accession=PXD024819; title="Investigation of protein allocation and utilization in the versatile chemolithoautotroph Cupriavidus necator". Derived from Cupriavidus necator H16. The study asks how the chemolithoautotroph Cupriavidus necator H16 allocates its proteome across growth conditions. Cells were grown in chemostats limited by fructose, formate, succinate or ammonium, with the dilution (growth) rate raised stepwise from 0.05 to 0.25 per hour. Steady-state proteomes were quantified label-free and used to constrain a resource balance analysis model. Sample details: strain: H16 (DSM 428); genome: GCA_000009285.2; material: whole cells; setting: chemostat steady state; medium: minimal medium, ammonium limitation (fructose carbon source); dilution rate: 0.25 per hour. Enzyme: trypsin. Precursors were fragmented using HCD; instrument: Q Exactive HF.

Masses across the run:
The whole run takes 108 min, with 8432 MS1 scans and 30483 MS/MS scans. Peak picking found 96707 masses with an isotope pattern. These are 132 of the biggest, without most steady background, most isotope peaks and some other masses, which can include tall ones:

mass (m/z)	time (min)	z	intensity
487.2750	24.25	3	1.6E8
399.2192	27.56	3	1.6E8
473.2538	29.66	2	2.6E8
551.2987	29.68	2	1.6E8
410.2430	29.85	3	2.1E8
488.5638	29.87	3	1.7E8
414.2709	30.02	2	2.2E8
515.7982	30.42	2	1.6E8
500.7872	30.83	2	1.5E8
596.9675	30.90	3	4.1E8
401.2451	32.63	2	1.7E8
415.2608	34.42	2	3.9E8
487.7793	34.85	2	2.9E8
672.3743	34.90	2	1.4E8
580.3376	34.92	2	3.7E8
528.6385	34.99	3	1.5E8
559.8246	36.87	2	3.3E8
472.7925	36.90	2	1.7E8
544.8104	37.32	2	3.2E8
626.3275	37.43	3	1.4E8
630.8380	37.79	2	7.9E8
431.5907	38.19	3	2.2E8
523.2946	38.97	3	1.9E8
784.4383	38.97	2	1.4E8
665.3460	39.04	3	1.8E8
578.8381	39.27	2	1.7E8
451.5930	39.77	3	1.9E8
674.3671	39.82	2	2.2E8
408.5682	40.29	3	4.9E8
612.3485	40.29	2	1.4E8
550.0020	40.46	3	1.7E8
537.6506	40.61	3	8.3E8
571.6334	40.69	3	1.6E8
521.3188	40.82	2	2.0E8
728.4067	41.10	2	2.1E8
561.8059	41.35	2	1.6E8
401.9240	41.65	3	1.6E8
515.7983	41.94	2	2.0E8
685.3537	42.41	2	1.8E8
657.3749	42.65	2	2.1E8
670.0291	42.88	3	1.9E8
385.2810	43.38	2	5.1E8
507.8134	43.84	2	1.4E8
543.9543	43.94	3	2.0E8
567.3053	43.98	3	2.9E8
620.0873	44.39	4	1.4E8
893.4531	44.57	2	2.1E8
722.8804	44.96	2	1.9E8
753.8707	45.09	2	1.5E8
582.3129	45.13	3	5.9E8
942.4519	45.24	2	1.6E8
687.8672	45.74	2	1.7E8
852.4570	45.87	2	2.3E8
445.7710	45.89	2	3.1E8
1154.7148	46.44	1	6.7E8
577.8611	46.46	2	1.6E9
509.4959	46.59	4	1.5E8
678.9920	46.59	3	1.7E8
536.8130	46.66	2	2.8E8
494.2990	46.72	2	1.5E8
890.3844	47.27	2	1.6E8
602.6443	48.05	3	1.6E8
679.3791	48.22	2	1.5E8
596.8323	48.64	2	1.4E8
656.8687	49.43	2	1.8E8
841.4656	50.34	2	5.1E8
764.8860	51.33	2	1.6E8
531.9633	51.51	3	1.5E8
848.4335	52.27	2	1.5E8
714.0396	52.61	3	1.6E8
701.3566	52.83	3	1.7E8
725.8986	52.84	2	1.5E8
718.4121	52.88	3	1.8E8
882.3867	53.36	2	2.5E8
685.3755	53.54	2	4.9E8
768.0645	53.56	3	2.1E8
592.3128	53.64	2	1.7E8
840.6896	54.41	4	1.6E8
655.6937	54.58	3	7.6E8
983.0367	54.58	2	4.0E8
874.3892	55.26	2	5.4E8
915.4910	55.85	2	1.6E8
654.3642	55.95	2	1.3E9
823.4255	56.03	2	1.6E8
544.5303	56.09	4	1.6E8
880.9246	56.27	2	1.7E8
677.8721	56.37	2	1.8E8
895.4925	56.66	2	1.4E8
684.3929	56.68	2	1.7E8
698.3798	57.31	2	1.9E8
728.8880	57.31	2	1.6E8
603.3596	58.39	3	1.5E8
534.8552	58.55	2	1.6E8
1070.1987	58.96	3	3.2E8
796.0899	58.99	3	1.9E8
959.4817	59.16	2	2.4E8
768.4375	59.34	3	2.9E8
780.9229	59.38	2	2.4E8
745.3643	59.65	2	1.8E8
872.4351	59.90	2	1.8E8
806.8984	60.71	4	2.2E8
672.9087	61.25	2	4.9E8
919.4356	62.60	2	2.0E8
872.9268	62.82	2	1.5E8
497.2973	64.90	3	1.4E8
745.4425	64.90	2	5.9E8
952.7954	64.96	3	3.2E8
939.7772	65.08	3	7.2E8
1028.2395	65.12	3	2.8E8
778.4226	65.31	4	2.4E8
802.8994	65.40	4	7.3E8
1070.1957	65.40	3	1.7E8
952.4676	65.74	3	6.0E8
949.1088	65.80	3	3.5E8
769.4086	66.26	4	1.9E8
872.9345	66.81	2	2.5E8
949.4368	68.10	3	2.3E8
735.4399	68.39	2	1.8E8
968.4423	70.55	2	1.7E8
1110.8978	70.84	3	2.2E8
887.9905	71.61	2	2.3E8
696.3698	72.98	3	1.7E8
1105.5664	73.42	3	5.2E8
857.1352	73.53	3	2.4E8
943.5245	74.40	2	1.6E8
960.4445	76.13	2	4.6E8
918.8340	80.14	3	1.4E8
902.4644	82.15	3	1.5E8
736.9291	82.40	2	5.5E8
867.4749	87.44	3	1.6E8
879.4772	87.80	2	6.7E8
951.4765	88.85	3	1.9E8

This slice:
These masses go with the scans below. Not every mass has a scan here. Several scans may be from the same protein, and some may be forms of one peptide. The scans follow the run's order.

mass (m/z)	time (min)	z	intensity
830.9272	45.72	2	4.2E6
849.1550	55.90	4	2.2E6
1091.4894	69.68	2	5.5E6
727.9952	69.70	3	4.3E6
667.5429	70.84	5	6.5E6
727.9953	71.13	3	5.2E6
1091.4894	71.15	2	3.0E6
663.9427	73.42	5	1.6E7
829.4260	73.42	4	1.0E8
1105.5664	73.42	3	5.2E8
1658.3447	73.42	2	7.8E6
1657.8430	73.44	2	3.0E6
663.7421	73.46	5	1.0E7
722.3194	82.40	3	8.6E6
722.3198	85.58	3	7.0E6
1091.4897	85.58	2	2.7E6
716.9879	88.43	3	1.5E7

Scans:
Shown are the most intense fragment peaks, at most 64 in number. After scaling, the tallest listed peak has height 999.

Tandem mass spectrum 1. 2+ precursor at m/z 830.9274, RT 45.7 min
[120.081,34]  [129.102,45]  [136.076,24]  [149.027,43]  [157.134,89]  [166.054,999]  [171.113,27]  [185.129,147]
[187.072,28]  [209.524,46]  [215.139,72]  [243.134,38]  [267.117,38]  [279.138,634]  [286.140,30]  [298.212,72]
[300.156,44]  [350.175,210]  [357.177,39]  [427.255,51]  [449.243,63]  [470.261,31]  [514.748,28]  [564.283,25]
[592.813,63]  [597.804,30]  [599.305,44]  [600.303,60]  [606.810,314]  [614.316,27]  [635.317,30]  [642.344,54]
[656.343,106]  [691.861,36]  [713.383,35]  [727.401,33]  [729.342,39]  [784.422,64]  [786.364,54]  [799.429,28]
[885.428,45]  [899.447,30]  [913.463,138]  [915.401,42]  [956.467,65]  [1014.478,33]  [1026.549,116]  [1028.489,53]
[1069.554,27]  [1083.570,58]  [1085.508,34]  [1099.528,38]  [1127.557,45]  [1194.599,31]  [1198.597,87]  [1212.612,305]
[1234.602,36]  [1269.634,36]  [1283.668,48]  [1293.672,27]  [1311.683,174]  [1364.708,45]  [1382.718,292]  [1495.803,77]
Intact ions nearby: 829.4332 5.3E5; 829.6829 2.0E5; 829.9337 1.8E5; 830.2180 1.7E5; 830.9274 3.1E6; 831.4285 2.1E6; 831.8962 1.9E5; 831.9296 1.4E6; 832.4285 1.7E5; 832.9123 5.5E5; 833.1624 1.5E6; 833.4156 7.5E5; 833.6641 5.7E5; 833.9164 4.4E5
Candidate peptides: {"LALEGDKGELGEVAIM[Oxidation]": 0.99}
From: Elongation factor Tu (tuf1, Q0K5Z9)
Ions assigned: 157.13 = a2 | 166.05 = y1 | 171.11 = int(LG) | 185.13 = b2 | 187.07 = int(EG) | 215.14 = y2-64 | 243.13 = int(LE) | 279.14 = y2 | 286.14 = int(GEV) | 298.21 = b3 | 300.16 = int(LEG) | 350.18 = y3 | 357.18 = int(GELG) | 427.26 = b4 | 449.24 = y4 | 597.80 = b12-18^2 | 599.31 = b6 | 606.81 = b12^2 | 656.34 = b13^2 | 691.86 = b14^2 | 727.40 = b7 | 784.42 = b8 | 913.46 = b9 | 1026.55 = b10 | 1083.57 = b11 | 1194.60 = b12-18 | 1212.61 = b12 | 1234.60 = y12 | 1293.67 = b13-18 | 1311.68 = b13 | 1364.71 = b14-18 | 1382.72 = b14 | 1495.80 = b15

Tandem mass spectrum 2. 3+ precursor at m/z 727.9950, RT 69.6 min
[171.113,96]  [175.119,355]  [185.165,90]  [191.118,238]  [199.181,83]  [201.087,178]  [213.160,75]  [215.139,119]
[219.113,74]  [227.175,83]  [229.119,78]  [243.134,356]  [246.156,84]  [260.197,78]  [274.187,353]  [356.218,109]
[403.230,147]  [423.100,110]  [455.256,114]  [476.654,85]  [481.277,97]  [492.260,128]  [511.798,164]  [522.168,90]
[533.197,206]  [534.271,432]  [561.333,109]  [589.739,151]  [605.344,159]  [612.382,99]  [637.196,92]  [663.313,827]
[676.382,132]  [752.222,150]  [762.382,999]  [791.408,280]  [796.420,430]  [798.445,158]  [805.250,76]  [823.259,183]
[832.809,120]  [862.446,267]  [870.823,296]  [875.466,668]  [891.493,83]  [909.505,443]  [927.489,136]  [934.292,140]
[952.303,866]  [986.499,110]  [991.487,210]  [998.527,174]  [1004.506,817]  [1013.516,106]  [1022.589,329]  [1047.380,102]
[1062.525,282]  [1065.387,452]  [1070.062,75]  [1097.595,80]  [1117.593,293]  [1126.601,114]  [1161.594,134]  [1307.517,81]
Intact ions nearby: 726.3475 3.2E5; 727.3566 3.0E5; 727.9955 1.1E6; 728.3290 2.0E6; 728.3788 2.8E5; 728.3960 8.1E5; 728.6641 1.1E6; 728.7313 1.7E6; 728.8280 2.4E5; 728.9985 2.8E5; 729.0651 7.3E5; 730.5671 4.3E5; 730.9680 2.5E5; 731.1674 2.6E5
Candidate peptides: {"C[Carbamidomethyl]DM[Oxidation]VDDAELLELVEMEVR": 0.99}
From: Elongation factor Tu (tuf1, Q0K5Z9)
Ions assigned: 175.12 = y1 | 185.17 = int(LV-28) | 199.18 = int(LL-28) | 201.09 = int(AE) | 213.16 = int(LV) | 215.14 = int(EL-28) | 227.18 = int(LL) | 229.12 = int(VE) | 243.13 = int(EL) | 274.19 = y2 | 356.22 = int(ELL) | 403.23 = y3 | 423.10 = b3 | 522.17 = b4 | 534.27 = y4 | 637.20 = b5 | 663.31 = y5 | 752.22 = b6 | 762.38 = y6 | 805.25 = b7-18 | 823.26 = b7 | 875.47 = y7 | 934.29 = b8-18 | 952.30 = b8 | 986.50 = y8-18 | 1004.51 = y8 | 1047.38 = b9-18 | 1065.39 = b9 | 1117.59 = y9 | 1307.52 = b11

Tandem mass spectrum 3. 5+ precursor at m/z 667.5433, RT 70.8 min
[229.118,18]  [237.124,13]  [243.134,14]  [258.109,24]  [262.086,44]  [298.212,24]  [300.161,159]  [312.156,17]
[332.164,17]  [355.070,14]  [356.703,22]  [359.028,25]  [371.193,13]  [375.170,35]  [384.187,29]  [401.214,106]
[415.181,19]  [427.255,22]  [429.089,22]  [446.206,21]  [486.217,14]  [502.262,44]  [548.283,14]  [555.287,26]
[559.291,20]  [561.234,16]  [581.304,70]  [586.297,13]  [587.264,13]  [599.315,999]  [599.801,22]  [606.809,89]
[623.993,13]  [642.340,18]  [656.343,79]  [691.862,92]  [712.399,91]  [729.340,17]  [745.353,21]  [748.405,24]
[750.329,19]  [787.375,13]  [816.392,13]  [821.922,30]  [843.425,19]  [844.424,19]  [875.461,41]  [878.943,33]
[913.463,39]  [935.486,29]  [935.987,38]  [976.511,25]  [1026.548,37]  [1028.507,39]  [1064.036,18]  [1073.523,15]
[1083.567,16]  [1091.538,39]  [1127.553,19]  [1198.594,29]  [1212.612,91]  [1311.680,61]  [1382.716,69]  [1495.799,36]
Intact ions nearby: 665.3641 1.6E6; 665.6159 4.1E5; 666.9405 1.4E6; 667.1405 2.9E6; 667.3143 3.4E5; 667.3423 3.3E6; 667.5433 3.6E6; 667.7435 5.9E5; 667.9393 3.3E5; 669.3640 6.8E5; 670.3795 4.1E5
Candidate peptides: {"LALEGDKGELGEVAIM[Oxidation]NLADALDTYIPTPER as its M+3 isotope": 0.99}
From: Elongation factor Tu (tuf1, Q0K5Z9)
Ions assigned: 229.12 = int(EV) | 243.13 = int(LE) | 258.11 = int(ADA) | 262.09 = int(M[Oxidation]N) | 298.21 = b3 | 300.16 = y5^2 | 332.16 = int(AIM[Oxidation]) | 356.70 = y6^2 | 371.19 = int(ALEG) | 375.17 = int(IM[Oxidation]N) | 384.19 = y3-17 | 401.21 = y3 | 415.18 = int(LEGD) | 427.26 = b4 | 446.21 = int(AIM[Oxidation]N) | 502.26 = y4 | 606.81 = b12^2 | 656.34 = b13^2 | 691.86 = b14^2 | 712.40 = y6 | 748.41 = b15^2 | 821.92 = b16^2 | 875.46 = y7 | 878.94 = b17^2 | 913.46 = b9 | 935.49 = b18^2 | 935.99 = b18^2 iso1 | 976.51 = y8 | 1026.55 = b10 | 1028.51 = b20^2 | 1064.04 = b21^2 | 1073.52 = y9-18 | 1083.57 = b11 | 1091.54 = y9 | 1212.61 = b12 | 1311.68 = b13 | 1382.72 = b14 | 1495.80 = b15

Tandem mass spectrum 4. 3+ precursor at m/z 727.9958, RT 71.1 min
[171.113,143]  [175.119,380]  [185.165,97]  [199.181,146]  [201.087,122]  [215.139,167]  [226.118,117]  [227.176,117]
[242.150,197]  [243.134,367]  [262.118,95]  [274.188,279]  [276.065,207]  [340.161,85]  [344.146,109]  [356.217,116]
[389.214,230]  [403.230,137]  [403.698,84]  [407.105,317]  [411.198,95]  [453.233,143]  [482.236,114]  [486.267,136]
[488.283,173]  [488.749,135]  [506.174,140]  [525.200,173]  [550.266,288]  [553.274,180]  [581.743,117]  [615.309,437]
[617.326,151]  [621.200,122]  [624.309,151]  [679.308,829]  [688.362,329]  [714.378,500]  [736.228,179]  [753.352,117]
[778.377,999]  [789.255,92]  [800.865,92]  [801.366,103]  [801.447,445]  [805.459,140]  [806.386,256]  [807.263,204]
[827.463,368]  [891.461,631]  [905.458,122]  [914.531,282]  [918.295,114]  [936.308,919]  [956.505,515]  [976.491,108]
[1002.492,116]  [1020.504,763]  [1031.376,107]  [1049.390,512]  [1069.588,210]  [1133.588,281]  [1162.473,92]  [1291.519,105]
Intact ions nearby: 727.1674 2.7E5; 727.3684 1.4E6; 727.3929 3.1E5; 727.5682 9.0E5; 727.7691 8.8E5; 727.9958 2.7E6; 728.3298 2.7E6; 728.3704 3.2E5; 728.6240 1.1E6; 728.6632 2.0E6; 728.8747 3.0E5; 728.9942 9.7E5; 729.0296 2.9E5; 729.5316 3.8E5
Same precursor as scan 2, but 2 min later. A modification may sit on another residue here, which would move the fragments between the two sites. Shared peaks include scan 2's y1, y2 and y3.
Candidate peptides: {"C[Carbamidomethyl]DMVDDAELLELVEM[Oxidation]EVR": 0.99}
From: Elongation factor Tu (tuf1, Q0K5Z9)
Ions assigned: 175.12 = y1 | 199.18 = int(LL-28) | 201.09 = int(AE) | 215.14 = int(EL-28) | 227.18 = int(LL) | 243.13 = int(EL) | 274.19 = y2 | 276.07 = b2 | 340.16 = y5^2 | 356.22 = int(ELL) | 403.23 = y3 | 407.11 = b3 | 486.27 = y4-64 | 506.17 = b4 | 550.27 = y4 | 615.31 = y5-64 | 621.20 = b5 | 679.31 = y5 | 688.36 = y11^2 | 714.38 = y6-64 | 736.23 = b6 | 778.38 = y6 | 789.26 = b7-18 | 807.26 = b7 | 827.46 = y7-64 | 891.46 = y7 | 918.30 = b8-18 | 936.31 = b8 | 956.51 = y8-64 | 1002.49 = y8-18 | 1020.50 = y8 | 1031.38 = b9-18 | 1049.39 = b9 | 1069.59 = y9-64 | 1133.59 = y9 | 1162.47 = b10 | 1291.52 = b11

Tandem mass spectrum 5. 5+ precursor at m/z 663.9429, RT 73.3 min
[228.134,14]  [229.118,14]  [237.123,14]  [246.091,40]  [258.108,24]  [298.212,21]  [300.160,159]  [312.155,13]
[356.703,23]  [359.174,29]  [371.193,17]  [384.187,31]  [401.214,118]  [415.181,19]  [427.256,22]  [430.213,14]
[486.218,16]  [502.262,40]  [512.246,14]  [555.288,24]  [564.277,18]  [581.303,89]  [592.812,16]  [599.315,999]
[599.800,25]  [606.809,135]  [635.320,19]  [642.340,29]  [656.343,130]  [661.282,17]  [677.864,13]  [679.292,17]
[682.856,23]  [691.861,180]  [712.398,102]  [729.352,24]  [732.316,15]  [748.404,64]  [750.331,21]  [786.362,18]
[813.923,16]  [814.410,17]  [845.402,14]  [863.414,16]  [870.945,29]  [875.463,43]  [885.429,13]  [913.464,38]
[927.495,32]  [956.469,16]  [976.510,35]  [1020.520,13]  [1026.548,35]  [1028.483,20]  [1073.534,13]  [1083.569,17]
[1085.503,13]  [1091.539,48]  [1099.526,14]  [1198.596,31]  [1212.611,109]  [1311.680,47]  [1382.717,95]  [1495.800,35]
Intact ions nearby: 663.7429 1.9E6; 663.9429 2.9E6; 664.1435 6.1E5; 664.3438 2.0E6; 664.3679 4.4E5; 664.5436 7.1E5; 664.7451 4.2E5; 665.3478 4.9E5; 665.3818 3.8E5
Candidate peptides: {"LALEGDKGELGEVAIMNLADALDTYIPTPER as its M+1 isotope": 0.99}
From: Elongation factor Tu (tuf1, Q0K5Z9)
Ions assigned: 228.13 = int(NL) | 229.12 = int(EV) | 246.09 = int(MN) | 258.11 = int(ADA) | 298.21 = b3 | 300.16 = y5^2 | 356.70 = y6^2 | 359.17 = int(IMN) | 371.19 = int(ALEG) | 384.19 = y3-17 | 401.21 = y3 | 415.18 = int(LEGD) | 427.26 = b4 | 430.21 = int(AIMN) | 502.26 = y4 | 606.81 = b12^2 | 656.34 = b13^2 | 682.86 = b14-18^2 | 691.86 = b14^2 | 712.40 = y6 | 748.40 = b15^2 | 813.92 = b16^2 | 870.95 = b17^2 | 875.46 = y7 | 913.46 = b9 | 927.50 = b18^2 | 976.51 = y8 | 1020.52 = b20^2 | 1026.55 = b10 | 1073.53 = y9-18 | 1083.57 = b11 | 1091.54 = y9 | 1212.61 = b12 | 1311.68 = b13 | 1382.72 = b14 | 1495.80 = b15

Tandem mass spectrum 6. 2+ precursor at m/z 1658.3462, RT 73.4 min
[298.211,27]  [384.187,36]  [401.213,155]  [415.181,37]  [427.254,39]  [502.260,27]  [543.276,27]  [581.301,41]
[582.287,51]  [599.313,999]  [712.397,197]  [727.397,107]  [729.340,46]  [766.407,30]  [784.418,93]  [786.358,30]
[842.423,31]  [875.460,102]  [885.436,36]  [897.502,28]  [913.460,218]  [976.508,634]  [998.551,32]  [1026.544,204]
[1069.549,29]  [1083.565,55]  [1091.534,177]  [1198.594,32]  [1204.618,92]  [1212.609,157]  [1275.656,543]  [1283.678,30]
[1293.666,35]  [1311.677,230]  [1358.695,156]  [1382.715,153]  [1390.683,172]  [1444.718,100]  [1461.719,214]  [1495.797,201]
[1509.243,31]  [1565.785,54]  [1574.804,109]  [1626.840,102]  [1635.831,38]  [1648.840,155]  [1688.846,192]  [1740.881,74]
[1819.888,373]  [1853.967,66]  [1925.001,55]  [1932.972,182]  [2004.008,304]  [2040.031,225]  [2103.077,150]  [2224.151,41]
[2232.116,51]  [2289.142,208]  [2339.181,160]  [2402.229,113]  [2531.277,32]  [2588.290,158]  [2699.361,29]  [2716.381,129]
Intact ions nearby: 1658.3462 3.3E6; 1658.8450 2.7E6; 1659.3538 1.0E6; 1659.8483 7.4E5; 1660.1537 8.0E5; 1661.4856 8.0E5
Candidate peptides: {"LALEGDKGELGEVAIMNLADALDTYIPTPER as its M+1 isotope": 0.99}
From: Elongation factor Tu (tuf1, Q0K5Z9)
Ions assigned: 298.21 = b3 | 384.19 = y3-17 | 401.21 = y3 | 415.18 = int(LEGD) | 427.25 = b4 | 502.26 = y4 | 582.29 = y5-17 | 712.40 = y6 | 727.40 = b7 | 766.41 = b8-18 | 784.42 = b8 | 875.46 = y7 | 913.46 = b9 | 976.51 = y8 | 998.55 = a10 | 1026.54 = b10 | 1083.57 = b11 | 1091.53 = y9 | 1204.62 = y10 | 1212.61 = b12 | 1275.66 = y11 | 1283.68 = a13 | 1293.67 = b13-18 | 1311.68 = b13 | 1358.70 = b26^2 | 1382.72 = b14 | 1390.68 = y12 | 1444.72 = y27^2 | 1461.72 = y13 | 1495.80 = b15 | 1509.24 = y28^2 | 1565.79 = y29^2 | 1574.80 = y14 | 1626.84 = b16 | 1648.84 = parent-18^2 | 1688.85 = y15 | 1740.88 = b17 | 1819.89 = y16 | 1853.97 = b18 | 1925.00 = b19 | 1932.97 = y17 | 2004.01 = y18 | 2040.03 = b20 | 2103.08 = y19 | 2224.15 = b22 | 2232.12 = y20 | 2289.14 = y21 | 2339.18 = b23 | 2402.23 = y22 | 2531.28 = y23 | 2588.29 = y24 | 2699.36 = b26-17 | 2716.38 = b26

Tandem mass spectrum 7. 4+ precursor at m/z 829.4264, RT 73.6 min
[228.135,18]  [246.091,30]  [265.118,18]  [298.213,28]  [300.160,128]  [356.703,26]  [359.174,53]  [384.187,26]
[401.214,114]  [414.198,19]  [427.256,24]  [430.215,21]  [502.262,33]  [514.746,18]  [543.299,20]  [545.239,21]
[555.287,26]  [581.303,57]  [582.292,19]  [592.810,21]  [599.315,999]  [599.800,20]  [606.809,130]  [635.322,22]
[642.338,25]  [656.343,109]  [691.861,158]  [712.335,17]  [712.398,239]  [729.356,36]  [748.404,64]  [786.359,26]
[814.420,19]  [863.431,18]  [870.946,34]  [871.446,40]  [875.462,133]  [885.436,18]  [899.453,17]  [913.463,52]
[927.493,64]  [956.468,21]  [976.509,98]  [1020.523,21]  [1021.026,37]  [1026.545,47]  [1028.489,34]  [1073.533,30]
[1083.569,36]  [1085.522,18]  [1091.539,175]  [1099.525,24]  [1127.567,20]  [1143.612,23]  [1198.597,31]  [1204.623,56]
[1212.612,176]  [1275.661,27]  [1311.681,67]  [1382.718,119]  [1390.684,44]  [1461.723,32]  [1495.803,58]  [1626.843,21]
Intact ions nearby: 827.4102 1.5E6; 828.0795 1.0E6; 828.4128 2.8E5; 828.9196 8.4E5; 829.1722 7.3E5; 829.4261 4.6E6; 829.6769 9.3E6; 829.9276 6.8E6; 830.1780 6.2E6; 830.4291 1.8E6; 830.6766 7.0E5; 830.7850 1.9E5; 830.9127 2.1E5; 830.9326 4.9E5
Compared with scan 1, the neutral mass is about 1653.84 Da heavier. Shared peaks include scan 1's b11, b12, b12^2, b13, b13^2, b14, b14^2 and b15.
Candidate peptides: {"LALEGDKGELGEVAIMNLADALDTYIPTPER": 0.99}
From: Elongation factor Tu (tuf1, Q0K5Z9)
Ions assigned: 228.14 = int(NL) | 246.09 = int(MN) | 265.12 = int(TY) | 298.21 = b3 | 300.16 = y5^2 | 356.70 = y6^2 | 359.17 = int(IMN) | 384.19 = y3-17 | 401.21 = y3 | 414.20 = int(NLAD) | 427.26 = b4 | 430.22 = int(AIMN) | 502.26 = y4 | 582.29 = y5-17 | 606.81 = b12^2 | 656.34 = b13^2 | 691.86 = b14^2 | 712.40 = y6 | 748.40 = b15^2 | 870.95 = b17^2 | 871.45 = b17^2 iso1 | 875.46 = y7 | 913.46 = b9 | 927.49 = b18^2 | 976.51 = y8 | 1020.52 = b20^2 | 1021.03 = b20^2 iso1 | 1026.55 = b10 | 1073.53 = y9-18 | 1083.57 = b11 | 1091.54 = y9 | 1204.62 = y10 | 1212.61 = b12 | 1275.66 = y11 | 1311.68 = b13 | 1382.72 = b14 | 1390.68 = y12 | 1461.72 = y13 | 1495.80 = b15 | 1626.84 = b16

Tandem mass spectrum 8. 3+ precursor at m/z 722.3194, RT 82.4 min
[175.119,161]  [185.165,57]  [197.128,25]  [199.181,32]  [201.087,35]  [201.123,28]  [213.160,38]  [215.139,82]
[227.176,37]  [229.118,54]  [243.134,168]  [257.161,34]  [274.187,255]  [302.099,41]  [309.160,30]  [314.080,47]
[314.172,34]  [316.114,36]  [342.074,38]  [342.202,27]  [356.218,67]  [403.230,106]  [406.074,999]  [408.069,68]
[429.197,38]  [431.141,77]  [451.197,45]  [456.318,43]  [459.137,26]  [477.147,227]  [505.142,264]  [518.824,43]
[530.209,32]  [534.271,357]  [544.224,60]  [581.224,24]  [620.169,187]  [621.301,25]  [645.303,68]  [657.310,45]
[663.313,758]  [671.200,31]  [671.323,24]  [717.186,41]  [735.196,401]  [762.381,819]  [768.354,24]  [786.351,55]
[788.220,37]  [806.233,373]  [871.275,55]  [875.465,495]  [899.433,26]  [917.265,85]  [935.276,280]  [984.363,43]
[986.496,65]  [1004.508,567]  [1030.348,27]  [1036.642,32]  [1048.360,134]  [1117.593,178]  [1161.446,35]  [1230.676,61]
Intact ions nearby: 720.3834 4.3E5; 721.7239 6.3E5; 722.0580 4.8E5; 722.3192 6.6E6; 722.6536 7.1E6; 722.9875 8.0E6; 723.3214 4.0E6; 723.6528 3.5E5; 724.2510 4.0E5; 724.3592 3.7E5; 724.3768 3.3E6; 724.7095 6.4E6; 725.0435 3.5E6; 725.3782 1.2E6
Against scan 2, this peptide measures about 17.03 Da lighter. The peaks in common include scan 2's y2, y3, y4, y5, y6, y7, y8 and y9. Shifted by that mass: that scan's b3 to 406.07, b4 to 505.14, b5 to 620.17, b6 to 735.20, b7 to 806.23.
Candidate peptides: {"C[Pyro-carbamidomethyl]DM[Oxidation]VDDAELLELVEMEVR": 0.75}
From: Elongation factor Tu (tuf1, Q0K5Z9), if the peptide is right
Ions assigned: 175.12 = y1 | 185.17 = int(LV-28) | 199.18 = int(LL-28) | 201.09 = int(AE) | 201.12 = int(VE-28) | 213.16 = int(LV) | 215.14 = int(EL-28) | 227.18 = int(LL) | 229.12 = int(VE) | 243.13 = int(EL) | 257.16 = y2-17 | 274.19 = y2 | 302.10 = int(DDA) | 314.17 = int(AEL) | 316.11 = int(DAE) | 342.07 = b3-64 | 342.20 = int(ELV) | 356.22 = int(ELL) | 403.23 = y3 | 406.07 = b3 | 429.20 = int(DAEL) | 431.14 = int(DDAE) | 477.15 = a4 | 505.14 = b4 | 534.27 = y4 | 620.17 = b5 | 645.30 = y5-18 | 663.31 = y5 | 671.20 = b6-64 | 717.19 = b6-18 | 735.20 = b6 | 762.38 = y6 | 788.22 = b7-18 | 806.23 = b7 | 871.28 = b8-64 | 875.47 = y7 | 917.27 = b8-18 | 935.28 = b8 | 984.36 = b9-64 | 986.50 = y8-18 | 1004.51 = y8 | 1030.35 = b9-18 | 1048.36 = b9 | 1117.59 = y9 | 1161.45 = b10 | 1230.68 = y10

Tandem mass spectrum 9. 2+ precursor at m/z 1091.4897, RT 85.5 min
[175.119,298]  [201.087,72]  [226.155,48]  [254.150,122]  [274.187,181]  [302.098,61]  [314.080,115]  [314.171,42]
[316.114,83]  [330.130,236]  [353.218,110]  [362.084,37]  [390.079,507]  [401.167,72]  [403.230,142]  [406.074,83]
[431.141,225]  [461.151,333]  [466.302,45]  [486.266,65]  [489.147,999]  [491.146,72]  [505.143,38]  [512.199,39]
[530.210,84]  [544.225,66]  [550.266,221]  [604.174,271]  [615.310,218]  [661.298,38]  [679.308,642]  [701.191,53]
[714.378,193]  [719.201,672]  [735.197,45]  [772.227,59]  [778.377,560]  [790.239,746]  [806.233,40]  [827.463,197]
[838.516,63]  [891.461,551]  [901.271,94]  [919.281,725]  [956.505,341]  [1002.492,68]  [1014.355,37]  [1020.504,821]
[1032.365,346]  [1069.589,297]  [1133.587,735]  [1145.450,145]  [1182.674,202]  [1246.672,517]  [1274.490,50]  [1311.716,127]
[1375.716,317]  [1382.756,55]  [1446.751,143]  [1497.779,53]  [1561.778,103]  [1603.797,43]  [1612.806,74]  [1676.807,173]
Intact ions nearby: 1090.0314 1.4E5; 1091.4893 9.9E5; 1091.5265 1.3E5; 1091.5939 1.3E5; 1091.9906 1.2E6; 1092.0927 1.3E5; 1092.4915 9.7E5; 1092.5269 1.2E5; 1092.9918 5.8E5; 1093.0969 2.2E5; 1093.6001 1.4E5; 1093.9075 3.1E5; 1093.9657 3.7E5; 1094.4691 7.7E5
Same neutral mass as scan 4, in a different charge state, but 14 min later. Recurring here: scan 4's y2, y3, y4, y5, y6, y7, y8 and y9.
Candidate peptides: {"C[Carbamidomethyl]DMVDDAELLELVEM[Oxidation]EVR": 0.99}
From: Elongation factor Tu (tuf1, Q0K5Z9)
Ions assigned: 175.12 = y1 | 274.19 = y2 | 302.10 = int(DDA) | 314.17 = int(AEL) | 316.11 = int(DAE) | 330.13 = int(VDD) | 401.17 = int(VDDA) | 403.23 = y3 | 431.14 = int(DDAE) | 486.27 = y4-64 | 550.27 = y4 | 615.31 = y5-64 | 661.30 = y5-18 | 679.31 = y5 | 714.38 = y6-64 | 778.38 = y6 | 827.46 = y7-64 | 891.46 = y7 | 956.51 = y8-64 | 1002.49 = y8-18 | 1020.50 = y8 | 1069.59 = y9-64 | 1133.59 = y9 | 1182.67 = y10-64 | 1246.67 = y10 | 1311.72 = y11-64 | 1375.72 = y11 | 1382.76 = y12-64 | 1446.75 = y12 | 1497.78 = y13-64 | 1561.78 = y13 | 1612.81 = y14-64 | 1676.81 = y14

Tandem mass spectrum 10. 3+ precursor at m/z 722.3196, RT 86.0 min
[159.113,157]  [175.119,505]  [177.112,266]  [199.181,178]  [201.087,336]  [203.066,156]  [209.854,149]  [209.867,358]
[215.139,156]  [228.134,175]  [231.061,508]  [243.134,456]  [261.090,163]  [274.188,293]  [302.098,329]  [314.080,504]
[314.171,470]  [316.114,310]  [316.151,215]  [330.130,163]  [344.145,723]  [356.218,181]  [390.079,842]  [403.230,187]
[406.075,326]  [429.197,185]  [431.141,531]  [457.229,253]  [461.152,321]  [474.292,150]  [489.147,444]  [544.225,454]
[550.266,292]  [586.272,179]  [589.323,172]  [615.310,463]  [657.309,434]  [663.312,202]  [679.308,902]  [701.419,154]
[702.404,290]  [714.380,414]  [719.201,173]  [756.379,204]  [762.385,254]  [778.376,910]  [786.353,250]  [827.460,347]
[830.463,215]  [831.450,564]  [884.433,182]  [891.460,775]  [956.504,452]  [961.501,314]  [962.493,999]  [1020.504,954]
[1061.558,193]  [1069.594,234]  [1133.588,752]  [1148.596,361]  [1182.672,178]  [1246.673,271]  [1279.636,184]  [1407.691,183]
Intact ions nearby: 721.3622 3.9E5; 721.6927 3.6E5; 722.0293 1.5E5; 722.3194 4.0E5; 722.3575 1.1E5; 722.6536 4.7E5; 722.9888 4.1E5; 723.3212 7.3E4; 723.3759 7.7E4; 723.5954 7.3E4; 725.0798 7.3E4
Compared with scan 2, the neutral mass is about 17.03 Da lighter. Recurring here: that scan's y1, y2 and y3.
Candidate peptides: {"C[Pyro-carbamidomethyl]DMVDDAELLELVEM[Oxidation]EVR": 0.70}
From: Elongation factor Tu (tuf1, Q0K5Z9), if the peptide is right
Ions assigned: 175.12 = y1 | 274.19 = y2 | 302.10 = int(DDA) | 314.17 = int(AEL) | 316.11 = int(DAE) | 330.13 = int(VDD) | 356.22 = int(ELL) | 390.08 = b3 | 403.23 = y3 | 429.20 = int(DAEL) | 431.14 = int(DDAE) | 461.15 = a4 | 489.15 = b4 | 550.27 = y4 | 615.31 = y5-64 | 679.31 = y5 | 714.38 = y6-64 | 719.20 = b6 | 778.38 = y6 | 827.46 = y7-64 | 891.46 = y7 | 956.50 = y8-64 | 1020.50 = y8 | 1069.59 = y9-64 | 1133.59 = y9 | 1182.67 = y10-64 | 1246.67 = y10

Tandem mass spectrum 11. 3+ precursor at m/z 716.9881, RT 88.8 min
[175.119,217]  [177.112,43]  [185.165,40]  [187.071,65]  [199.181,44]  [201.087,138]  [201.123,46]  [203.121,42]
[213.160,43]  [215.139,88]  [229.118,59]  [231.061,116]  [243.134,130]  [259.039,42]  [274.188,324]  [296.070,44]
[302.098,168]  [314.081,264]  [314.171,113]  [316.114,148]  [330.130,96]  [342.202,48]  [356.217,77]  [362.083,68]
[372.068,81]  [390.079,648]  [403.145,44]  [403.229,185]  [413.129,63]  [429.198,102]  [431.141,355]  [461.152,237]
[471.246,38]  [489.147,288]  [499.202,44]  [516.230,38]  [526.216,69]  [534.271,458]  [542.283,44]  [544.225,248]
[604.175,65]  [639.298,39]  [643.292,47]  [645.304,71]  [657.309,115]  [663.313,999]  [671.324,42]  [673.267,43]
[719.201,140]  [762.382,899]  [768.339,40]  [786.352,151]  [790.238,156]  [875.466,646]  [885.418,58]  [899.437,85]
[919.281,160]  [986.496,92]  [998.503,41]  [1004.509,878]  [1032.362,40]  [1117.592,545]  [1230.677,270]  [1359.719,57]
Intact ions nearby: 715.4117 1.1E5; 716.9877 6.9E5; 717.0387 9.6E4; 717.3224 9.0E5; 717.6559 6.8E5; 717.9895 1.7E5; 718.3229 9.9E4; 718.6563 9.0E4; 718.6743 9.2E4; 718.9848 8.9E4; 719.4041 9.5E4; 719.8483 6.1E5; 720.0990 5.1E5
Relative to scan 2, this peptide measures about 33.02 Da lighter. The peaks in common include scan 2's y2, y3, y4, y5, y6, y7, y8 and y9. Moved by the same mass: that scan's b3 to 390.08, b4 to 489.15, b5 to 604.18, b6 to 719.20, b7 to 790.24.
Candidate peptides: {"C[Pyro-carbamidomethyl]DMVDDAELLELVEMEVR": 0.75}
From: Elongation factor Tu (tuf1, Q0K5Z9), if the peptide is right
Ions assigned: 175.12 = y1 | 185.17 = int(LV-28) | 187.07 = int(DA) | 201.09 = int(AE) | 201.12 = int(VE-28) | 213.16 = int(LV) | 215.14 = int(EL-28) | 229.12 = int(VE) | 231.06 = int(DD) | 243.13 = int(EL) | 259.04 = b2 | 274.19 = y2 | 302.10 = int(DDA) | 314.17 = int(AEL) | 316.11 = int(DAE) | 330.13 = int(VDD) | 342.20 = int(ELV) | 356.22 = int(ELL) | 362.08 = a3 | 372.07 = b3-18 | 390.08 = b3 | 403.23 = y3 | 429.20 = int(DAEL) | 431.14 = int(DDAE) | 461.15 = a4 | 471.25 = int(ELVE) | 489.15 = b4 | 534.27 = y4 | 604.18 = b5 | 645.30 = y5-18 | 663.31 = y5 | 719.20 = b6 | 762.38 = y6 | 790.24 = b7 | 875.47 = y7 | 919.28 = b8 | 986.50 = y8-18 | 1004.51 = y8 | 1032.36 = b9 | 1117.59 = y9 | 1230.68 = y10 | 1359.72 = y11

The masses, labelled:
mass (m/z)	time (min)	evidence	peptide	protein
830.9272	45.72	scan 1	LALEGDKGELGEVAIM[Oxidation]	tuf1
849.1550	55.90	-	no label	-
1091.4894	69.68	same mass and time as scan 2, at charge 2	C[Carbamidomethyl]DM[Oxidation]VDDAELLELVEMEVR	tuf1
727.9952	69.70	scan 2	C[Carbamidomethyl]DM[Oxidation]VDDAELLELVEMEVR	tuf1
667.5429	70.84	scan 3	LALEGDKGELGEVAIM[Oxidation]NLADALDTYIPTPER as its M+3 isotope	tuf1
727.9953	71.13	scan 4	C[Carbamidomethyl]DMVDDAELLELVEM[Oxidation]EVR	tuf1
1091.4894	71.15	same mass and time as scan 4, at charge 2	C[Carbamidomethyl]DMVDDAELLELVEM[Oxidation]EVR	tuf1
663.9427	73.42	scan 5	LALEGDKGELGEVAIMNLADALDTYIPTPER as its M+1 isotope	tuf1
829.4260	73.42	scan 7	LALEGDKGELGEVAIMNLADALDTYIPTPER	tuf1
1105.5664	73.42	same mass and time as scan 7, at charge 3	LALEGDKGELGEVAIMNLADALDTYIPTPER	tuf1
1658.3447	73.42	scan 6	LALEGDKGELGEVAIMNLADALDTYIPTPER as its M+1 isotope	tuf1
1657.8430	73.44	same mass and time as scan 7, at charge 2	LALEGDKGELGEVAIMNLADALDTYIPTPER	tuf1
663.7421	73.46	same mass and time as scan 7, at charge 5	LALEGDKGELGEVAIMNLADALDTYIPTPER	tuf1
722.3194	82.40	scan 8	C[Pyro-carbamidomethyl]DM[Oxidation]VDDAELLELVEMEVR (uncertain)	tuf1, if the peptide is right
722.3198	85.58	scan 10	C[Pyro-carbamidomethyl]DMVDDAELLELVEM[Oxidation]EVR (uncertain)	tuf1, if the peptide is right
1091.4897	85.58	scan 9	C[Carbamidomethyl]DMVDDAELLELVEM[Oxidation]EVR	tuf1
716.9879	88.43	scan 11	C[Pyro-carbamidomethyl]DMVDDAELLELVEMEVR (uncertain)	tuf1, if the peptide is right

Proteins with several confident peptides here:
- Scans 1, 2, 3, 4, 5, 6, 7 and 9: 3 peptides of Elongation factor Tu (tuf1, Q0K5Z9). These scans cover residues 138-155 and 177-207 of its 396 residues. Scans 8, 10 and 11 may belong here too.